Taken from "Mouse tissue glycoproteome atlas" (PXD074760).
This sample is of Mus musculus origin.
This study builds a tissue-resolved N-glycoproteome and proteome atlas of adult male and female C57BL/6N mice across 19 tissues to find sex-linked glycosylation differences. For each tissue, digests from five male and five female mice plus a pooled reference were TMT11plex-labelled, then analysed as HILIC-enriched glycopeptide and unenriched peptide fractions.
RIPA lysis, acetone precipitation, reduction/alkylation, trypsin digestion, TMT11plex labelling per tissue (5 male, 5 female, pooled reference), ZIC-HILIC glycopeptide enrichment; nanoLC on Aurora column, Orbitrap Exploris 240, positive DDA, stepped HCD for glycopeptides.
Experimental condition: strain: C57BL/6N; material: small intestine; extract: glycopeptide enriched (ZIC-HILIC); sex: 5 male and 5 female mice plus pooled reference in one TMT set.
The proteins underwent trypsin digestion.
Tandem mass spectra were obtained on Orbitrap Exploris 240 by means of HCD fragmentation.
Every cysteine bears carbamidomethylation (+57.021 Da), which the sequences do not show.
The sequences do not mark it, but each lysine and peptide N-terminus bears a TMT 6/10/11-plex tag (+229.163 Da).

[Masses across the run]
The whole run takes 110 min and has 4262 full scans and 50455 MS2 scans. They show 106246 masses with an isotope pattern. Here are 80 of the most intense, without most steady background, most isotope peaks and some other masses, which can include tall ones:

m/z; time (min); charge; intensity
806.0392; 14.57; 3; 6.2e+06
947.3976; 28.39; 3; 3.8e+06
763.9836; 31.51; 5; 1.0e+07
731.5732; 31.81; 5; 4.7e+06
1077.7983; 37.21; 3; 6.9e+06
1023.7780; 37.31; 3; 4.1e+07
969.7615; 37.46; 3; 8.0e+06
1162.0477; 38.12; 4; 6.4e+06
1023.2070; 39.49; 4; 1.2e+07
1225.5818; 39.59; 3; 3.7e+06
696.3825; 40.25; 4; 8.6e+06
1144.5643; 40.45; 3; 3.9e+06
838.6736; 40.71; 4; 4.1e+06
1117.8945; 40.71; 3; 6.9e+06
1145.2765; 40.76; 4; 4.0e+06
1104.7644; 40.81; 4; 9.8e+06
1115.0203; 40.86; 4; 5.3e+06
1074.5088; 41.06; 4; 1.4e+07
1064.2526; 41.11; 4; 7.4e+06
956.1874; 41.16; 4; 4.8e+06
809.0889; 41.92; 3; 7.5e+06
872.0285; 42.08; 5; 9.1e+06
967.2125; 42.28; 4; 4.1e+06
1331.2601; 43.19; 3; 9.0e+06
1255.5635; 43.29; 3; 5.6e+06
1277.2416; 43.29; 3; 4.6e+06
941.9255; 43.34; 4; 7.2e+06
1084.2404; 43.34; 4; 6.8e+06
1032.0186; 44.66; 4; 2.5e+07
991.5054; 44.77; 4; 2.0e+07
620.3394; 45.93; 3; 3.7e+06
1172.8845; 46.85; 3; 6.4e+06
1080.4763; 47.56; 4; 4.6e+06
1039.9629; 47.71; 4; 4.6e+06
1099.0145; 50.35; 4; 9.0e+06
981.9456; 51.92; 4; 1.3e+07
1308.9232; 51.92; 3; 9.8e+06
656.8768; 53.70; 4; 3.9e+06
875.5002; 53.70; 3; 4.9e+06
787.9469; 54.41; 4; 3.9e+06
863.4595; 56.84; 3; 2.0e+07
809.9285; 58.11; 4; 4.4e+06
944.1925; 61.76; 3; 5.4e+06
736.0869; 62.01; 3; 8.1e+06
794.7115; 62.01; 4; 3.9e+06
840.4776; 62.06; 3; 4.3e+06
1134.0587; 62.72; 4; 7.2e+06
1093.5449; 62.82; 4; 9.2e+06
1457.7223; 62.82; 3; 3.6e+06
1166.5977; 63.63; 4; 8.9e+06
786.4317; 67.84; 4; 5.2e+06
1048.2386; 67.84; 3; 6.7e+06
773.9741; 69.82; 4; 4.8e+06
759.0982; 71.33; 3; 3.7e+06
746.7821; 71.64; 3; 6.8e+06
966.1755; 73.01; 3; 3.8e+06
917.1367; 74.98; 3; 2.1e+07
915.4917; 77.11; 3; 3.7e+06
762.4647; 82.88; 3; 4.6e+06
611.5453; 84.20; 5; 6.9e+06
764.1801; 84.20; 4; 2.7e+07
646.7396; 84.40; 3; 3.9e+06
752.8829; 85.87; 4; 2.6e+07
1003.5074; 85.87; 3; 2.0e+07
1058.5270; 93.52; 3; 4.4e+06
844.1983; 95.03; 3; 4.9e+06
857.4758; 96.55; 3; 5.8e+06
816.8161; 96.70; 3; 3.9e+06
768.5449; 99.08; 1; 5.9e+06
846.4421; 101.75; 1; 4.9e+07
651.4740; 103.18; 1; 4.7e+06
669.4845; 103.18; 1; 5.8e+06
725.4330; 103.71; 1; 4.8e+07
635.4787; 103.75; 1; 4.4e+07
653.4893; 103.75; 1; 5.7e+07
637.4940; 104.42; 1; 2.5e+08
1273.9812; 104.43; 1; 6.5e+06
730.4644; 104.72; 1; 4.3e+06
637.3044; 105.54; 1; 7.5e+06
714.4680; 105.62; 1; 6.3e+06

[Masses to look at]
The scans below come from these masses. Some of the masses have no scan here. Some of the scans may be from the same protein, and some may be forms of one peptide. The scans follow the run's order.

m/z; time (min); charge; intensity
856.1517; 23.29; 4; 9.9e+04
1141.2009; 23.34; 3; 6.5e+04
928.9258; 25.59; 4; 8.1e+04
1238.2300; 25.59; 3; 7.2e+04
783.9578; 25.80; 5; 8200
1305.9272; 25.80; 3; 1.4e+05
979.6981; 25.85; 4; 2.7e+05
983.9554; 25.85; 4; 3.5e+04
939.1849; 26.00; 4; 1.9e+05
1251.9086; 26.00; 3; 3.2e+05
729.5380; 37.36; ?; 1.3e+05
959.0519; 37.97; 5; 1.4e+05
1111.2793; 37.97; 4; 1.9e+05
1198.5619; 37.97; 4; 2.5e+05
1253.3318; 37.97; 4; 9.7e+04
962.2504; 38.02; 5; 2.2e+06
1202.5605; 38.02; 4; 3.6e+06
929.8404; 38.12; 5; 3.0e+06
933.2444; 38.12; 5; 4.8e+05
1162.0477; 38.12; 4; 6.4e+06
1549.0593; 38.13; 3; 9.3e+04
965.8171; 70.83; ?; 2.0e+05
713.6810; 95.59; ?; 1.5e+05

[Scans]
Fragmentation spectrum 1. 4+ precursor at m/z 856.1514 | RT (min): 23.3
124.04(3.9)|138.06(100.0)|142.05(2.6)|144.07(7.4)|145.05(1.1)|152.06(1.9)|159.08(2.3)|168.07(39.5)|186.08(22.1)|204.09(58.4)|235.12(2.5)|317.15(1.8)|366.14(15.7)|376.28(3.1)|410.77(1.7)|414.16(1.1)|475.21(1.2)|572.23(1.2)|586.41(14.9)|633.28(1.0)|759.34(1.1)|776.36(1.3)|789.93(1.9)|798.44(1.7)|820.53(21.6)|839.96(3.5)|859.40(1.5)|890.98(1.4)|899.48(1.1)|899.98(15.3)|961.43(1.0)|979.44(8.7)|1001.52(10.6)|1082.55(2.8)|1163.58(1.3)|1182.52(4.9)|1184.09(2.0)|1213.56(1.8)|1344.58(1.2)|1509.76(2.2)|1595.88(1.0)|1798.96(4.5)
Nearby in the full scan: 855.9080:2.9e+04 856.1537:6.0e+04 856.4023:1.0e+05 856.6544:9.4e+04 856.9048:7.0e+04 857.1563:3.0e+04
Interpretation: ENSTDPHPIK plus an N-glycan near 1826 Da; its composition is open, probability 90%
Protein: Cadherin-17 (Cdh17, Q9R100)
Assignments: 376.28 (y1); 586.41 (y3); 820.53 (y5); 410.77 (y5++); 776.36 (b5); 759.34 (b5-NH3); 138.06 (HexNAc fragment); 144.07 (HexNAc fragment); 168.07 (HexNAc-2H2O); 186.08 (HexNAc-H2O); 204.09 (HexNAc); 366.14 (HexHexNAc); 798.44 (Y0++); 899.98 (Y1++); 1001.52 (Y2++); 1082.55 (Y3++); 1163.58 (Y4++); 1595.88 (Y0); 1798.96 (Y1); 235.12 (PH internal)

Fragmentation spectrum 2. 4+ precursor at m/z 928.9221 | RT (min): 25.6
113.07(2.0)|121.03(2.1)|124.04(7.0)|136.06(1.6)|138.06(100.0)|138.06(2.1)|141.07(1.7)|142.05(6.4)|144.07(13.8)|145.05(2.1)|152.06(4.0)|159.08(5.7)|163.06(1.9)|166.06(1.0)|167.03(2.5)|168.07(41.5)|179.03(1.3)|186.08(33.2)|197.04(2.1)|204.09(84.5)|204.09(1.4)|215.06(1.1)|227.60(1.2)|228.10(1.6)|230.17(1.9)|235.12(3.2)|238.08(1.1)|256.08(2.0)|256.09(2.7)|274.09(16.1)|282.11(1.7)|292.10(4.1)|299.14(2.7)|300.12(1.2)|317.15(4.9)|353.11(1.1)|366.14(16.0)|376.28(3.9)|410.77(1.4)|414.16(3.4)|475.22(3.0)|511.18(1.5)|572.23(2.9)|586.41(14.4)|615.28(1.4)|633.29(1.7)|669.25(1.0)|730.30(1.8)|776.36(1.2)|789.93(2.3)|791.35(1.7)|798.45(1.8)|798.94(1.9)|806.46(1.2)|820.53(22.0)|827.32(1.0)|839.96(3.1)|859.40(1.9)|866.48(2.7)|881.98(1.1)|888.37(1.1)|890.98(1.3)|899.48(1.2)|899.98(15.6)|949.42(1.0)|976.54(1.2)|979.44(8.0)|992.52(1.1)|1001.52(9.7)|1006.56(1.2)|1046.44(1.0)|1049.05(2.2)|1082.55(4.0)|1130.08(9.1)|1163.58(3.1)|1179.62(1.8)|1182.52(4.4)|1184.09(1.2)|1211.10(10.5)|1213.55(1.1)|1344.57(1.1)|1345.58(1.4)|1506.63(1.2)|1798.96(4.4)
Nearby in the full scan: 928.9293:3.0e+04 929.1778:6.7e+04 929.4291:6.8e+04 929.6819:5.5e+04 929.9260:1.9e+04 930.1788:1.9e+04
Interpretation: ENSTDPHPIK plus an N-glycan near 2117 Da; its composition is open, probability 90%
Protein: Cadherin-17 (Cdh17, Q9R100)
Assignments: 376.28 (y1); 586.41 (y3); 820.53 (y5); 410.77 (y5++); 776.36 (b5); 138.06 (HexNAc fragment); 144.07 (HexNAc fragment); 168.07 (HexNAc-2H2O); 186.08 (HexNAc-H2O); 204.09 (HexNAc); 274.09 (NeuAc-H2O); 292.10 (NeuAc); 366.14 (HexHexNAc); 798.45 (Y0++); 899.98 (Y1++); 1001.52 (Y2++); 1082.55 (Y3++); 1163.58 (Y4++); 1798.96 (Y1); 235.12 (PH internal); 230.17 (tag ion); 798.94 (Y0++ M+1)

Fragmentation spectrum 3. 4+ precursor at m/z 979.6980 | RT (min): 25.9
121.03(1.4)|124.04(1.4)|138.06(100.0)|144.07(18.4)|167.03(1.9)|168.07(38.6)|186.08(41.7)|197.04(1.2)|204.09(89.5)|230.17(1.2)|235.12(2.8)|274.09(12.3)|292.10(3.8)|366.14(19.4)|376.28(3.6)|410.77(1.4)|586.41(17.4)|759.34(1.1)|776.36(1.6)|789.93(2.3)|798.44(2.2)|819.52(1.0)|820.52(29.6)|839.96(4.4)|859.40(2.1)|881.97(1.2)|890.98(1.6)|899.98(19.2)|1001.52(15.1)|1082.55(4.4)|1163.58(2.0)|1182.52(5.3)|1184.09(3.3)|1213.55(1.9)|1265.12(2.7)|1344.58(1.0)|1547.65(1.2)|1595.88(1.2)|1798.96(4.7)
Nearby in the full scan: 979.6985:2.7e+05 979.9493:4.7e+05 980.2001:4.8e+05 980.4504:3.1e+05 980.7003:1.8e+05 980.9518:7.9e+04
Interpretation: ENSTDPHPIK, glycosylated (about 2320 Da of glycan, composition uncertain), probability 90%
Protein: Cadherin-17 (Cdh17, Q9R100)
Assignments: 376.28 (y1); 586.41 (y3); 820.52 (y5); 410.77 (y5++); 776.36 (b5); 759.34 (b5-NH3); 138.06 (HexNAc fragment); 144.07 (HexNAc fragment); 168.07 (HexNAc-2H2O); 186.08 (HexNAc-H2O); 204.09 (HexNAc); 274.09 (NeuAc-H2O); 292.10 (NeuAc); 366.14 (HexHexNAc); 798.44 (Y0++); 899.98 (Y1++); 1001.52 (Y2++); 1082.55 (Y3++); 1163.58 (Y4++); 1595.88 (Y0); 1798.96 (Y1); 235.12 (PH internal); 230.17 (tag ion)

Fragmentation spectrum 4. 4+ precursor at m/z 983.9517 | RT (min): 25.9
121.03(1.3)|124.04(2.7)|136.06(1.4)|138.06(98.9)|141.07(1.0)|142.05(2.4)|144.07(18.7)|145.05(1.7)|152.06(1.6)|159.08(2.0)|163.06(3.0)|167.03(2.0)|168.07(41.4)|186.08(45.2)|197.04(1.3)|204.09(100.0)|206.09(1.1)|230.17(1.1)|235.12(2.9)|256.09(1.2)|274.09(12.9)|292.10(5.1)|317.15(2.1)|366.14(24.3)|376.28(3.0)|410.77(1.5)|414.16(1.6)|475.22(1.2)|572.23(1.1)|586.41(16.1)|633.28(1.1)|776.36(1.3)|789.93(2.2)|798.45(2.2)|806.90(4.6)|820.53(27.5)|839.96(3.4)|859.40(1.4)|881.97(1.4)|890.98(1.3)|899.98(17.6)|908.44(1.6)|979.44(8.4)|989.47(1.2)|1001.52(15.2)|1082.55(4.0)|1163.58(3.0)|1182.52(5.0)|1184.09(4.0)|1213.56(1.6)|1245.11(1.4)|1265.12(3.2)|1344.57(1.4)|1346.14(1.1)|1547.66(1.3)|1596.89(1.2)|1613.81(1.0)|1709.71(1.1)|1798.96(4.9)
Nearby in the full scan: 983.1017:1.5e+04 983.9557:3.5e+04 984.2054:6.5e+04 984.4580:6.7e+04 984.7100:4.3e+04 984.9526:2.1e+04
Interpretation: ENSTDPHPIK carrying about 2337 Da of N-glycan of unsettled composition, probability 90%
Protein: Cadherin-17 (Cdh17, Q9R100)
Assignments: 376.28 (y1); 586.41 (y3); 820.53 (y5); 410.77 (y5++); 776.36 (b5); 138.06 (HexNAc fragment); 144.07 (HexNAc fragment); 168.07 (HexNAc-2H2O); 186.08 (HexNAc-H2O); 204.09 (HexNAc); 366.14 (HexHexNAc); 798.45 (Y0++); 899.98 (Y1++); 1001.52 (Y2++); 1082.55 (Y3++); 1163.58 (Y4++); 1798.96 (Y1); 235.12 (PH internal); 230.17 (tag ion)

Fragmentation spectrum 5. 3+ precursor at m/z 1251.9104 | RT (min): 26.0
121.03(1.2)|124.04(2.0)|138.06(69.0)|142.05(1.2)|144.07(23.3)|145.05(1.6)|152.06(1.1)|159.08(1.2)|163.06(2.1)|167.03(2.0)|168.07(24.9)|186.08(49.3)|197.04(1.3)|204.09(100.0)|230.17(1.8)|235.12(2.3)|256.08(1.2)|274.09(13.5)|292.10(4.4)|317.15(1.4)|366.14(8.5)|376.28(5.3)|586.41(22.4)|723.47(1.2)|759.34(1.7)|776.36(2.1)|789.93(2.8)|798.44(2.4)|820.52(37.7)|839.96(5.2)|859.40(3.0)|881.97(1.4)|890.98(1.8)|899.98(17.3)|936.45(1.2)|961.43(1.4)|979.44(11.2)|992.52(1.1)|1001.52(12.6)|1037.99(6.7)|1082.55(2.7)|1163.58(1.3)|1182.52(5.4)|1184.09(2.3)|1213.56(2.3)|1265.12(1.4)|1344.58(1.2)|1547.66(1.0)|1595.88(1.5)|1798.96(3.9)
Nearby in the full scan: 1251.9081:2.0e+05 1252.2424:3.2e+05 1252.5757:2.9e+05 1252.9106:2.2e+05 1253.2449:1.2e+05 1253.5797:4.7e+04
Interpretation: ENSTDPHPIK plus an N-glycan near 2158 Da; its composition is open, probability 90%
Protein: Cadherin-17 (Cdh17, Q9R100)
Assignments: 376.28 (y1); 586.41 (y3); 723.47 (y4); 820.52 (y5); 776.36 (b5); 759.34 (b5-NH3); 138.06 (HexNAc fragment); 144.07 (HexNAc fragment); 168.07 (HexNAc-2H2O); 186.08 (HexNAc-H2O); 204.09 (HexNAc); 274.09 (NeuAc-H2O); 292.10 (NeuAc); 366.14 (HexHexNAc); 798.44 (Y0++); 899.98 (Y1++); 1001.52 (Y2++); 1082.55 (Y3++); 1163.58 (Y4++); 1595.88 (Y0); 1798.96 (Y1); 235.12 (PH internal); 230.17 (tag ion)

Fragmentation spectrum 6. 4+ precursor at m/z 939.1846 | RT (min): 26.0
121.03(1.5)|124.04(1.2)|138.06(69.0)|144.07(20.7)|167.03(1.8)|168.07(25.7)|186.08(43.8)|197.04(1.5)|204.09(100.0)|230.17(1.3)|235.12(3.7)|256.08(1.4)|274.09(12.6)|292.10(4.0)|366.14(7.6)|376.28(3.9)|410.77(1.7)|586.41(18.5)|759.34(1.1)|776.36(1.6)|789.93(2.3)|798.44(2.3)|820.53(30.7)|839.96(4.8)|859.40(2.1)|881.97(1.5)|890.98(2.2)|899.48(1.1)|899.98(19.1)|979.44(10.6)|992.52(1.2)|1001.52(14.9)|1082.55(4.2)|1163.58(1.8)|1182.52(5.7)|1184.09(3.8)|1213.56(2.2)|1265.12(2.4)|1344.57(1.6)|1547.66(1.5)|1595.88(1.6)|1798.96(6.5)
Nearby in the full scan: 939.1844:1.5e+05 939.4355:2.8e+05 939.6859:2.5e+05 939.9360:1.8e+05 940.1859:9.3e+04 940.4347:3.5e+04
Interpretation: ENSTDPHPIK plus an N-glycan near 2158 Da; its composition is open, probability 90%
Protein: Cadherin-17 (Cdh17, Q9R100)
Assignments: 376.28 (y1); 586.41 (y3); 820.53 (y5); 410.77 (y5++); 776.36 (b5); 759.34 (b5-NH3); 138.06 (HexNAc fragment); 144.07 (HexNAc fragment); 168.07 (HexNAc-2H2O); 186.08 (HexNAc-H2O); 204.09 (HexNAc); 274.09 (NeuAc-H2O); 292.10 (NeuAc); 366.14 (HexHexNAc); 798.44 (Y0++); 899.98 (Y1++); 1001.52 (Y2++); 1082.55 (Y3++); 1163.58 (Y4++); 1595.88 (Y0); 1798.96 (Y1); 235.12 (PH internal); 230.17 (tag ion)

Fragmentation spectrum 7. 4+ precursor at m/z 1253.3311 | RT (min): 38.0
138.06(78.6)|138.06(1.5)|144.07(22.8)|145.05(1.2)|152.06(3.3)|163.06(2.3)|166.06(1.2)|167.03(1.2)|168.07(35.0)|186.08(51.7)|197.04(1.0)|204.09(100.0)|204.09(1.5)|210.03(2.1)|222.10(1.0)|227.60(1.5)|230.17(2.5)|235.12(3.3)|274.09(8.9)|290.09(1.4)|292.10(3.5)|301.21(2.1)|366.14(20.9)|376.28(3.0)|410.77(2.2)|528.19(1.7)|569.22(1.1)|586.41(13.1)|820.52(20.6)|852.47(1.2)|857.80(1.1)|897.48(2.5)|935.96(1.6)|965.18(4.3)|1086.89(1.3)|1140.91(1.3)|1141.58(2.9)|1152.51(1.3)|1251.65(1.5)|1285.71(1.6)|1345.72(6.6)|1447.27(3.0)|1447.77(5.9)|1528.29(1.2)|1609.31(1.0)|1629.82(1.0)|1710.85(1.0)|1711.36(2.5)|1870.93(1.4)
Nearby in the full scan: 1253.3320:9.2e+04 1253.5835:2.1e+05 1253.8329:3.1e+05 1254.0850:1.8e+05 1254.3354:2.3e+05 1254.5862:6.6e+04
Interpretation: APEPVEIREN[Glycan:HexNAc7Hex5NeuAc1]STDPHPIK, probability 90%
Protein: Cadherin-17 (Cdh17, Q9R100)
Assignments: 376.28 (y1); 586.41 (y3); 820.52 (y5); 410.77 (y5++); 301.21 (b1); 852.47 (b6); 138.06 (HexNAc fragment); 144.07 (HexNAc fragment); 168.07 (HexNAc-2H2O); 186.08 (HexNAc-H2O); 204.09 (HexNAc); 274.09 (NeuAc-H2O); 292.10 (NeuAc); 366.14 (HexHexNAc); 528.19 (Hex2HexNAc); 897.48 (Y1+++); 965.18 (Y2+++); 1345.72 (Y1++); 1447.27 (Y2++); 1528.29 (Y3++); 1609.31 (Y4++); 235.12 (PH internal); 230.17 (tag ion); 1447.77 (Y2++ M+1)

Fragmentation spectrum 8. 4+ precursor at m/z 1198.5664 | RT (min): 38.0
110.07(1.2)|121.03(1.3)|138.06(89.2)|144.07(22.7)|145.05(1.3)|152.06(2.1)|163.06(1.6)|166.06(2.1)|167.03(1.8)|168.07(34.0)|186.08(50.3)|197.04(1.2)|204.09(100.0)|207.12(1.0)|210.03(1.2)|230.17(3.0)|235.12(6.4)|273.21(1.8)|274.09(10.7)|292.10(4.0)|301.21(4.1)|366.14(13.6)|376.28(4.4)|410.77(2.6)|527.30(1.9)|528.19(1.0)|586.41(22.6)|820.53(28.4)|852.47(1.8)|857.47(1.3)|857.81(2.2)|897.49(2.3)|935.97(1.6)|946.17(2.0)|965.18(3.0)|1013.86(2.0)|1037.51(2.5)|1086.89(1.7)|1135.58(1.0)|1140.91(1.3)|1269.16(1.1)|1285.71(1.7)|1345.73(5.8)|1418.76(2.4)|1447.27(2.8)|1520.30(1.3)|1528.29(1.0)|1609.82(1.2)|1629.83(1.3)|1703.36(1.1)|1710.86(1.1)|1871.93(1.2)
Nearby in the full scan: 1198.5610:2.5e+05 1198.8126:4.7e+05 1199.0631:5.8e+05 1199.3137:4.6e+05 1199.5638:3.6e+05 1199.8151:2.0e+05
Interpretation: APEPVEIRENSTDPHPIK with an N-glycan of about 2304 Da, composition not settled, probability 90%
Protein: Cadherin-17 (Cdh17, Q9R100)
Assignments: 376.28 (y1); 586.41 (y3); 820.53 (y5); 410.77 (y5++); 301.21 (b1); 527.30 (b3); 852.47 (b6); 273.21 (a1); 138.06 (HexNAc fragment); 144.07 (HexNAc fragment); 168.07 (HexNAc-2H2O); 186.08 (HexNAc-H2O); 204.09 (HexNAc); 274.09 (NeuAc-H2O); 292.10 (NeuAc); 366.14 (HexHexNAc); 528.19 (Hex2HexNAc); 897.49 (Y1+++); 946.17 (Y1+Fuc+++); 965.18 (Y2+++); 1013.86 (Y2+Fuc+++); 1345.73 (Y1++); 1418.76 (Y1+Fuc++); 1447.27 (Y2++); 1520.30 (Y2+Fuc++); 1528.29 (Y3++); 207.12 (PH-CO internal); 235.12 (PH internal); 110.07 (immonium H); 230.17 (tag ion)

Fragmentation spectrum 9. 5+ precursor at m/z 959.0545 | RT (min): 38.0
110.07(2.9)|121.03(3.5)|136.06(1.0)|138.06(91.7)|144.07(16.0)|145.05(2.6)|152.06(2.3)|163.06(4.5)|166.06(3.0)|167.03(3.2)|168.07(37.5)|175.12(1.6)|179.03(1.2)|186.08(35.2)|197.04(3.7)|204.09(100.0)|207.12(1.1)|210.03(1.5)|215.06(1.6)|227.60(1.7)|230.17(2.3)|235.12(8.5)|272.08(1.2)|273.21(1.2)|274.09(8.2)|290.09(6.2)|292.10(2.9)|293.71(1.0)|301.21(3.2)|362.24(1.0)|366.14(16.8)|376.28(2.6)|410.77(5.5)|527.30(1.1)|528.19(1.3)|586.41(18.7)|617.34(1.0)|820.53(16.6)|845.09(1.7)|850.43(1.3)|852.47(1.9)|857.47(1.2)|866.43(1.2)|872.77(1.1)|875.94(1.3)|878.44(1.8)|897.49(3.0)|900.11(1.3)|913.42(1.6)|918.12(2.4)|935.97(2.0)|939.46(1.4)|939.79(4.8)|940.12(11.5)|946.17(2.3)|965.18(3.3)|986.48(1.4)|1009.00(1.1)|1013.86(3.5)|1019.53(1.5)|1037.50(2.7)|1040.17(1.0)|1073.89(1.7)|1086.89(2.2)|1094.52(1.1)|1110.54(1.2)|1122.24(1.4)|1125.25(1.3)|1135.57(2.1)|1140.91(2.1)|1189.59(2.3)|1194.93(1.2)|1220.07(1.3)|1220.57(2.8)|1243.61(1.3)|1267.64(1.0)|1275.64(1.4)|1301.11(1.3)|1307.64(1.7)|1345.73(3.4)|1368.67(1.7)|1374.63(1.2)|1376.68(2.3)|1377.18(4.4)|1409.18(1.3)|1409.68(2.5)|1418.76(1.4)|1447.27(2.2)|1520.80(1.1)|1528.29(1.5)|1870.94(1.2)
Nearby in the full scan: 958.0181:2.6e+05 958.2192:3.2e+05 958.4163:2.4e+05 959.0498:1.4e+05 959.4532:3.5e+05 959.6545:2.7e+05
Interpretation: APEPVEIRENSTDPHPIK with an N-glycan of about 2304 Da, composition not settled, probability 90%
Protein: Cadherin-17 (Cdh17, Q9R100)
Assignments: 376.28 (y1); 586.41 (y3); 293.71 (y3++); 362.24 (y4++); 820.53 (y5); 410.77 (y5++); 301.21 (b1); 527.30 (b3); 852.47 (b6); 617.34 (b9-NH3++); 273.21 (a1); 138.06 (HexNAc fragment); 144.07 (HexNAc fragment); 168.07 (HexNAc-2H2O); 186.08 (HexNAc-H2O); 204.09 (HexNAc); 274.09 (NeuAc-H2O); 292.10 (NeuAc); 366.14 (HexHexNAc); 528.19 (Hex2HexNAc); 897.49 (Y1+++); 946.17 (Y1+Fuc+++); 965.18 (Y2+++); 1013.86 (Y2+Fuc+++); 1345.73 (Y1++); 1418.76 (Y1+Fuc++); 1447.27 (Y2++); 1528.29 (Y3++); 207.12 (PH-CO internal); 235.12 (PH internal); 110.07 (immonium H); 230.17 (tag ion)

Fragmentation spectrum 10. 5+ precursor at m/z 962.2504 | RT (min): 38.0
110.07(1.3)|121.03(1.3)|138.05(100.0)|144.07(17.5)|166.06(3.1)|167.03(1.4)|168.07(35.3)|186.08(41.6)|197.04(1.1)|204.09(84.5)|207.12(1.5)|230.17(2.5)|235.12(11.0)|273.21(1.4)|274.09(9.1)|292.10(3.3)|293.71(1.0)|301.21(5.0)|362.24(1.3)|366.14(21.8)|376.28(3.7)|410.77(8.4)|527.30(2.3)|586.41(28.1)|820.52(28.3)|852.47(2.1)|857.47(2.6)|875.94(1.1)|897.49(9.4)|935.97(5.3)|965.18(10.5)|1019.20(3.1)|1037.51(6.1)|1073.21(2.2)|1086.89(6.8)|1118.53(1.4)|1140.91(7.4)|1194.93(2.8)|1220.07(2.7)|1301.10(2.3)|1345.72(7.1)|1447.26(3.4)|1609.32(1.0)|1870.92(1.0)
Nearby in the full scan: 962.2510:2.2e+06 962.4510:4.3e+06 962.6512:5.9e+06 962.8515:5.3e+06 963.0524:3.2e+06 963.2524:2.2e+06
Interpretation: APEPVEIREN[Glycan:HexNAc6Hex5NeuAc1]STDPHPIK, probability 90%
Protein: Cadherin-17 (Cdh17, Q9R100)
Assignments: 376.28 (y1); 586.41 (y3); 293.71 (y3++); 362.24 (y4++); 820.52 (y5); 410.77 (y5++); 301.21 (b1); 527.30 (b3); 852.47 (b6); 273.21 (a1); 138.05 (HexNAc fragment); 144.07 (HexNAc fragment); 168.07 (HexNAc-2H2O); 186.08 (HexNAc-H2O); 204.09 (HexNAc); 274.09 (NeuAc-H2O); 292.10 (NeuAc); 366.14 (HexHexNAc); 897.49 (Y1+++); 965.18 (Y2+++); 1019.20 (Y3+++); 1073.21 (Y4+++); 1345.72 (Y1++); 1447.26 (Y2++); 1609.32 (Y4++); 207.12 (PH-CO internal); 235.12 (PH internal); 110.07 (immonium H); 230.17 (tag ion)

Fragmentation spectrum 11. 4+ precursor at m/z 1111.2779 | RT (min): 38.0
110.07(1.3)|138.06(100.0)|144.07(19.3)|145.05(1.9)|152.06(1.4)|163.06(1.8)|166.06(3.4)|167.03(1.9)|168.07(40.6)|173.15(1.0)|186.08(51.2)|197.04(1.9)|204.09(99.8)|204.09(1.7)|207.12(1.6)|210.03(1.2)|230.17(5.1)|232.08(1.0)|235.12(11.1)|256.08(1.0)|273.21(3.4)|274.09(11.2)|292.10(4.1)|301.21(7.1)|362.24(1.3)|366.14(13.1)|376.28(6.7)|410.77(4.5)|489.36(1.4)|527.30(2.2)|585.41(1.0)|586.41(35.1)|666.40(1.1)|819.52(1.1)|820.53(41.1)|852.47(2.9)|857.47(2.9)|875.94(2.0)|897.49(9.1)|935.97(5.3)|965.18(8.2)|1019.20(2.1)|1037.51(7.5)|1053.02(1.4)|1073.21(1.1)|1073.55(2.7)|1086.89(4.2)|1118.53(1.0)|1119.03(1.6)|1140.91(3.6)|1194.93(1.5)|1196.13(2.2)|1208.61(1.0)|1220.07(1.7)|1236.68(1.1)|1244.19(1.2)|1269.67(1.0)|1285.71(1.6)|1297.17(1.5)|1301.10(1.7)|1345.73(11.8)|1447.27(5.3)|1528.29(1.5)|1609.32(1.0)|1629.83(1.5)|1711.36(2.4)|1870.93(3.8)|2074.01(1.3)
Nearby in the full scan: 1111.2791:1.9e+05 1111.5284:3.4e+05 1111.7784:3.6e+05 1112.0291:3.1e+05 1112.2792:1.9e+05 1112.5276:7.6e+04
Interpretation: APEPVEIREN[Glycan:HexNAc5Hex4NeuAc1]STDPHPIK, probability 90%
Protein: Cadherin-17 (Cdh17, Q9R100)
Assignments: 376.28 (y1); 489.36 (y2); 586.41 (y3); 362.24 (y4++); 820.53 (y5); 410.77 (y5++); 301.21 (b1); 527.30 (b3); 852.47 (b6); 273.21 (a1); 138.06 (HexNAc fragment); 144.07 (HexNAc fragment); 168.07 (HexNAc-2H2O); 186.08 (HexNAc-H2O); 204.09 (HexNAc); 274.09 (NeuAc-H2O); 292.10 (NeuAc); 366.14 (HexHexNAc); 897.49 (Y1+++); 965.18 (Y2+++); 1019.20 (Y3+++); 1073.21 (Y4+++); 1244.19 (Y0++); 1345.73 (Y1++); 1447.27 (Y2++); 1528.29 (Y3++); 1609.32 (Y4++); 207.12 (PH-CO internal); 235.12 (PH internal); 110.07 (immonium H); 230.17 (tag ion); 1073.55 (Y4+++ M+1)

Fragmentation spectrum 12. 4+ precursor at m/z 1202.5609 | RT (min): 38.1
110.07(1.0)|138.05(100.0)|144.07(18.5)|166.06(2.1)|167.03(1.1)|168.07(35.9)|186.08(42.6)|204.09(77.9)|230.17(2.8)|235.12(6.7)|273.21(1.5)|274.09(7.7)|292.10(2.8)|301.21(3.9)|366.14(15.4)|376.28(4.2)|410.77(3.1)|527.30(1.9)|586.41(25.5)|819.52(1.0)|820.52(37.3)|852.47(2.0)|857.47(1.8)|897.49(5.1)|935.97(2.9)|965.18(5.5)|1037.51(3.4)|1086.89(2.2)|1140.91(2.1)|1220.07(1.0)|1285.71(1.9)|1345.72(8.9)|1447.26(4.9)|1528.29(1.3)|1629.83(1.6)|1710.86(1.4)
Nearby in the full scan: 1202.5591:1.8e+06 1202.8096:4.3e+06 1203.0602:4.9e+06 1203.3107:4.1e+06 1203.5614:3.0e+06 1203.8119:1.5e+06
Interpretation: APEPVEIREN[Glycan:HexNAc6Hex5NeuAc1]STDPHPIK, probability 90%
Protein: Cadherin-17 (Cdh17, Q9R100)
Assignments: 376.28 (y1); 586.41 (y3); 820.52 (y5); 410.77 (y5++); 301.21 (b1); 527.30 (b3); 852.47 (b6); 273.21 (a1); 138.05 (HexNAc fragment); 144.07 (HexNAc fragment); 168.07 (HexNAc-2H2O); 186.08 (HexNAc-H2O); 204.09 (HexNAc); 274.09 (NeuAc-H2O); 292.10 (NeuAc); 366.14 (HexHexNAc); 897.49 (Y1+++); 965.18 (Y2+++); 1345.72 (Y1++); 1447.26 (Y2++); 1528.29 (Y3++); 235.12 (PH internal); 110.07 (immonium H); 230.17 (tag ion)

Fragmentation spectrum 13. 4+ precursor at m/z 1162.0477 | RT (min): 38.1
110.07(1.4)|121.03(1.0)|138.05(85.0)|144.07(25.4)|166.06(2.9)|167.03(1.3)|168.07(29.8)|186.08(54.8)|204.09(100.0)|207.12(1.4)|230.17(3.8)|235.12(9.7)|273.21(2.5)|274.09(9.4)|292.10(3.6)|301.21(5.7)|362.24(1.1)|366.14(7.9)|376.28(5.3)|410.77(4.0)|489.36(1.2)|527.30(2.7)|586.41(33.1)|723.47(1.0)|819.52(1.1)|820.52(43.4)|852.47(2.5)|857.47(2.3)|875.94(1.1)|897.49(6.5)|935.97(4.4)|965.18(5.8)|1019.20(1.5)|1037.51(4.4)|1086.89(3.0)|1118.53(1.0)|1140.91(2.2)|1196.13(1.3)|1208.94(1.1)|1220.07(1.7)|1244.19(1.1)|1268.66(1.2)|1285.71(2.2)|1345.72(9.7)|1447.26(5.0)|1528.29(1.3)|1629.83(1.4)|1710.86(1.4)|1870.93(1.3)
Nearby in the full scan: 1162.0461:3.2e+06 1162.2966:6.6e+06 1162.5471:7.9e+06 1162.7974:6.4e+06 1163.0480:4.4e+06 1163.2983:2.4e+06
Interpretation: APEPVEIREN[Glycan:HexNAc6Hex4NeuAc1]STDPHPIK, probability 90%
Protein: Cadherin-17 (Cdh17, Q9R100)
Assignments: 376.28 (y1); 489.36 (y2); 586.41 (y3); 723.47 (y4); 362.24 (y4++); 820.52 (y5); 410.77 (y5++); 301.21 (b1); 527.30 (b3); 852.47 (b6); 273.21 (a1); 138.05 (HexNAc fragment); 144.07 (HexNAc fragment); 168.07 (HexNAc-2H2O); 186.08 (HexNAc-H2O); 204.09 (HexNAc); 274.09 (NeuAc-H2O); 292.10 (NeuAc); 366.14 (HexHexNAc); 897.49 (Y1+++); 965.18 (Y2+++); 1019.20 (Y3+++); 1244.19 (Y0++); 1345.72 (Y1++); 1447.26 (Y2++); 1528.29 (Y3++); 207.12 (PH-CO internal); 235.12 (PH internal); 110.07 (immonium H); 230.17 (tag ion)

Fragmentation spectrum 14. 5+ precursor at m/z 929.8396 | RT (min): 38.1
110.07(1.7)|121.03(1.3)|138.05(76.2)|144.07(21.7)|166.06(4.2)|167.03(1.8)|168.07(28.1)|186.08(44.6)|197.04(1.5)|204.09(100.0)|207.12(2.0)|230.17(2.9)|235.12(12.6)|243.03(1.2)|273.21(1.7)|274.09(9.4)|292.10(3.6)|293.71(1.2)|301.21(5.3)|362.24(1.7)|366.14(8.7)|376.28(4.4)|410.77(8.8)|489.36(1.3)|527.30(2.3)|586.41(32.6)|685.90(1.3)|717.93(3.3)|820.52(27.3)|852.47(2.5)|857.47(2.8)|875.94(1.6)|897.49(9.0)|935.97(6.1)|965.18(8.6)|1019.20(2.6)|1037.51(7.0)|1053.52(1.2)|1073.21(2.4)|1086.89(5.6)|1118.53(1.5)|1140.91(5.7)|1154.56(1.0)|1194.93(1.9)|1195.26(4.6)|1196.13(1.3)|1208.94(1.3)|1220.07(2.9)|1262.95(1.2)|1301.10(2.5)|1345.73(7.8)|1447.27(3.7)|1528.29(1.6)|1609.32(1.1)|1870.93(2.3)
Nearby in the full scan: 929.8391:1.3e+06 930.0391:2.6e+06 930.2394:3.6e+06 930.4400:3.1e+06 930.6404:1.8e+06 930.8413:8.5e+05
Interpretation: APEPVEIREN[Glycan:HexNAc6Hex4NeuAc1]STDPHPIK, probability 90%
Protein: Cadherin-17 (Cdh17, Q9R100)
Assignments: 376.28 (y1); 489.36 (y2); 586.41 (y3); 293.71 (y3++); 362.24 (y4++); 820.52 (y5); 410.77 (y5++); 301.21 (b1); 527.30 (b3); 852.47 (b6); 273.21 (a1); 138.05 (HexNAc fragment); 144.07 (HexNAc fragment); 168.07 (HexNAc-2H2O); 186.08 (HexNAc-H2O); 204.09 (HexNAc); 274.09 (NeuAc-H2O); 292.10 (NeuAc); 366.14 (HexHexNAc); 897.49 (Y1+++); 965.18 (Y2+++); 1019.20 (Y3+++); 1073.21 (Y4+++); 1345.73 (Y1++); 1447.27 (Y2++); 1528.29 (Y3++); 1609.32 (Y4++); 207.12 (PH-CO internal); 235.12 (PH internal); 110.07 (immonium H); 230.17 (tag ion)

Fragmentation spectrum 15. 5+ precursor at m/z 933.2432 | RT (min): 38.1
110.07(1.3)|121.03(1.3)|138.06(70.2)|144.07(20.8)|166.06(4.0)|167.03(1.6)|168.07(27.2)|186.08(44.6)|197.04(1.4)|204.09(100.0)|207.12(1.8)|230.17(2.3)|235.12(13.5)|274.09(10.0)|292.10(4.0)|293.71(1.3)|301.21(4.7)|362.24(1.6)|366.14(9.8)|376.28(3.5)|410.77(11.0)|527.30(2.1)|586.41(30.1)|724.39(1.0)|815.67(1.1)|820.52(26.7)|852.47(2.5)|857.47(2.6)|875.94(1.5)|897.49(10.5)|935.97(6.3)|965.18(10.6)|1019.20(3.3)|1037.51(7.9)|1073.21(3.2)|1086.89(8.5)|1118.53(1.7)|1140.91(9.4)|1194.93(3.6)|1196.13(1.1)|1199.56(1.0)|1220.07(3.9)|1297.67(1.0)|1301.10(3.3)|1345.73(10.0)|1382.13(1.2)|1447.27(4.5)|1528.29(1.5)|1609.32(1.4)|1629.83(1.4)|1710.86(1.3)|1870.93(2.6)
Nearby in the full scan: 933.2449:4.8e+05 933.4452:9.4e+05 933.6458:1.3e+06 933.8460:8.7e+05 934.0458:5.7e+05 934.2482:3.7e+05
Interpretation: APEPVEIRENSTDPHPIK with an N-glycan of about 2175 Da, composition not settled, probability 90%
Protein: Cadherin-17 (Cdh17, Q9R100)
Assignments: 376.28 (y1); 586.41 (y3); 293.71 (y3++); 362.24 (y4++); 820.52 (y5); 410.77 (y5++); 301.21 (b1); 527.30 (b3); 852.47 (b6); 138.06 (HexNAc fragment); 144.07 (HexNAc fragment); 168.07 (HexNAc-2H2O); 186.08 (HexNAc-H2O); 204.09 (HexNAc); 366.14 (HexHexNAc); 897.49 (Y1+++); 965.18 (Y2+++); 1019.20 (Y3+++); 1073.21 (Y4+++); 1345.73 (Y1++); 1447.27 (Y2++); 1528.29 (Y3++); 1609.32 (Y4++); 207.12 (PH-CO internal); 235.12 (PH internal); 110.07 (immonium H); 230.17 (tag ion)

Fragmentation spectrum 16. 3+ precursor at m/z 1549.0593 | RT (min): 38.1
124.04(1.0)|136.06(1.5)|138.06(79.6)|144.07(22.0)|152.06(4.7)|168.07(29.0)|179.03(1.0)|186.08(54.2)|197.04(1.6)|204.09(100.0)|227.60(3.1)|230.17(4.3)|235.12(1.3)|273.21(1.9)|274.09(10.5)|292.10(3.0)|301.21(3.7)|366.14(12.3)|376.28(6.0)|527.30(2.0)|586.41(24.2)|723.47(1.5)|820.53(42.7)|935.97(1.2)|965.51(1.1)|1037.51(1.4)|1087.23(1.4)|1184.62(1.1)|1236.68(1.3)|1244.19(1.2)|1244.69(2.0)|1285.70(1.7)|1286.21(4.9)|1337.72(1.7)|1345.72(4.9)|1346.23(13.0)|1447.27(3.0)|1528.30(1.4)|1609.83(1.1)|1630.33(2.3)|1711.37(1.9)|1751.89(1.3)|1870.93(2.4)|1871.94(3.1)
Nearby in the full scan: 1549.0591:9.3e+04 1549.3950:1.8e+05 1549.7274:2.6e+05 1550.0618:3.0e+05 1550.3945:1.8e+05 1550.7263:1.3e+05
Interpretation: APEPVEIREN[Glycan:HexNAc6Hex4NeuAc1]STDPHPIK, probability 90%
Protein: Cadherin-17 (Cdh17, Q9R100)
Assignments: 376.28 (y1); 586.41 (y3); 723.47 (y4); 820.53 (y5); 301.21 (b1); 527.30 (b3); 273.21 (a1); 138.06 (HexNAc fragment); 144.07 (HexNAc fragment); 168.07 (HexNAc-2H2O); 186.08 (HexNAc-H2O); 204.09 (HexNAc); 274.09 (NeuAc-H2O); 292.10 (NeuAc); 366.14 (HexHexNAc); 1244.19 (Y0++); 1345.72 (Y1++); 1447.27 (Y2++); 1528.30 (Y3++); 235.12 (PH internal); 230.17 (tag ion); 1244.69 (Y0++ M+1); 1346.23 (Y1++ M+1)

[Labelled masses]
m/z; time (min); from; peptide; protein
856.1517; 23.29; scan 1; ENSTDPHPIK plus an N-glycan near 1826 Da; its composition is open; Cdh17
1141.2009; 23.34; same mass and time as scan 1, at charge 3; ENSTDPHPIK with an N-glycan of about 1826 Da, composition not settled; Cdh17
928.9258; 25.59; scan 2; ENSTDPHPIK, glycosylated (about 2117 Da of glycan, composition uncertain); Cdh17
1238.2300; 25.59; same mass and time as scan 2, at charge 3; ENSTDPHPIK plus an N-glycan near 2117 Da; its composition is open; Cdh17
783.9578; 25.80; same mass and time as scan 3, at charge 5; ENSTDPHPIK plus an N-glycan near 2320 Da; its composition is open; Cdh17
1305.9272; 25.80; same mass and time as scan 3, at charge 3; ENSTDPHPIK plus an N-glycan near 2320 Da; its composition is open; Cdh17
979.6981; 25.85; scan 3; ENSTDPHPIK with an N-glycan of about 2320 Da, composition not settled; Cdh17
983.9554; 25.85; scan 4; ENSTDPHPIK carrying about 2337 Da of N-glycan of unsettled composition; Cdh17
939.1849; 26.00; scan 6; ENSTDPHPIK carrying about 2158 Da of N-glycan of unsettled composition; Cdh17
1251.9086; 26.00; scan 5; ENSTDPHPIK carrying about 2158 Da of N-glycan of unsettled composition; Cdh17
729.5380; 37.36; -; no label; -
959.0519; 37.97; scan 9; APEPVEIRENSTDPHPIK plus an N-glycan near 2304 Da; its composition is open; Cdh17
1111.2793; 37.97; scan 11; APEPVEIREN[Glycan:HexNAc5Hex4NeuAc1]STDPHPIK; Cdh17
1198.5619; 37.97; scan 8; APEPVEIRENSTDPHPIK carrying about 2304 Da of N-glycan of unsettled composition; Cdh17
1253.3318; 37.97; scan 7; APEPVEIREN[Glycan:HexNAc7Hex5NeuAc1]STDPHPIK; Cdh17
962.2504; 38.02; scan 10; APEPVEIREN[Glycan:HexNAc6Hex5NeuAc1]STDPHPIK; Cdh17
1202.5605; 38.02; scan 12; APEPVEIREN[Glycan:HexNAc6Hex5NeuAc1]STDPHPIK; Cdh17
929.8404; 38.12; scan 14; APEPVEIREN[Glycan:HexNAc6Hex4NeuAc1]STDPHPIK; Cdh17
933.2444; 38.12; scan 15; APEPVEIRENSTDPHPIK with an N-glycan of about 2175 Da, composition not settled; Cdh17
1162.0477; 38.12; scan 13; APEPVEIREN[Glycan:HexNAc6Hex4NeuAc1]STDPHPIK; Cdh17
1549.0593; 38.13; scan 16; APEPVEIREN[Glycan:HexNAc6Hex4NeuAc1]STDPHPIK; Cdh17
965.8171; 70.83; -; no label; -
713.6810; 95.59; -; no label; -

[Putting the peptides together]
- Scans 1, 2, 3, 4, 5, 6, 7, 8, 9, 10, 11, 12, 13, 14, 15 and 16: 2 peptides of Cadherin-17 (Cdh17, Q9R100). These scans cover residues 240-257 of its 827 residues.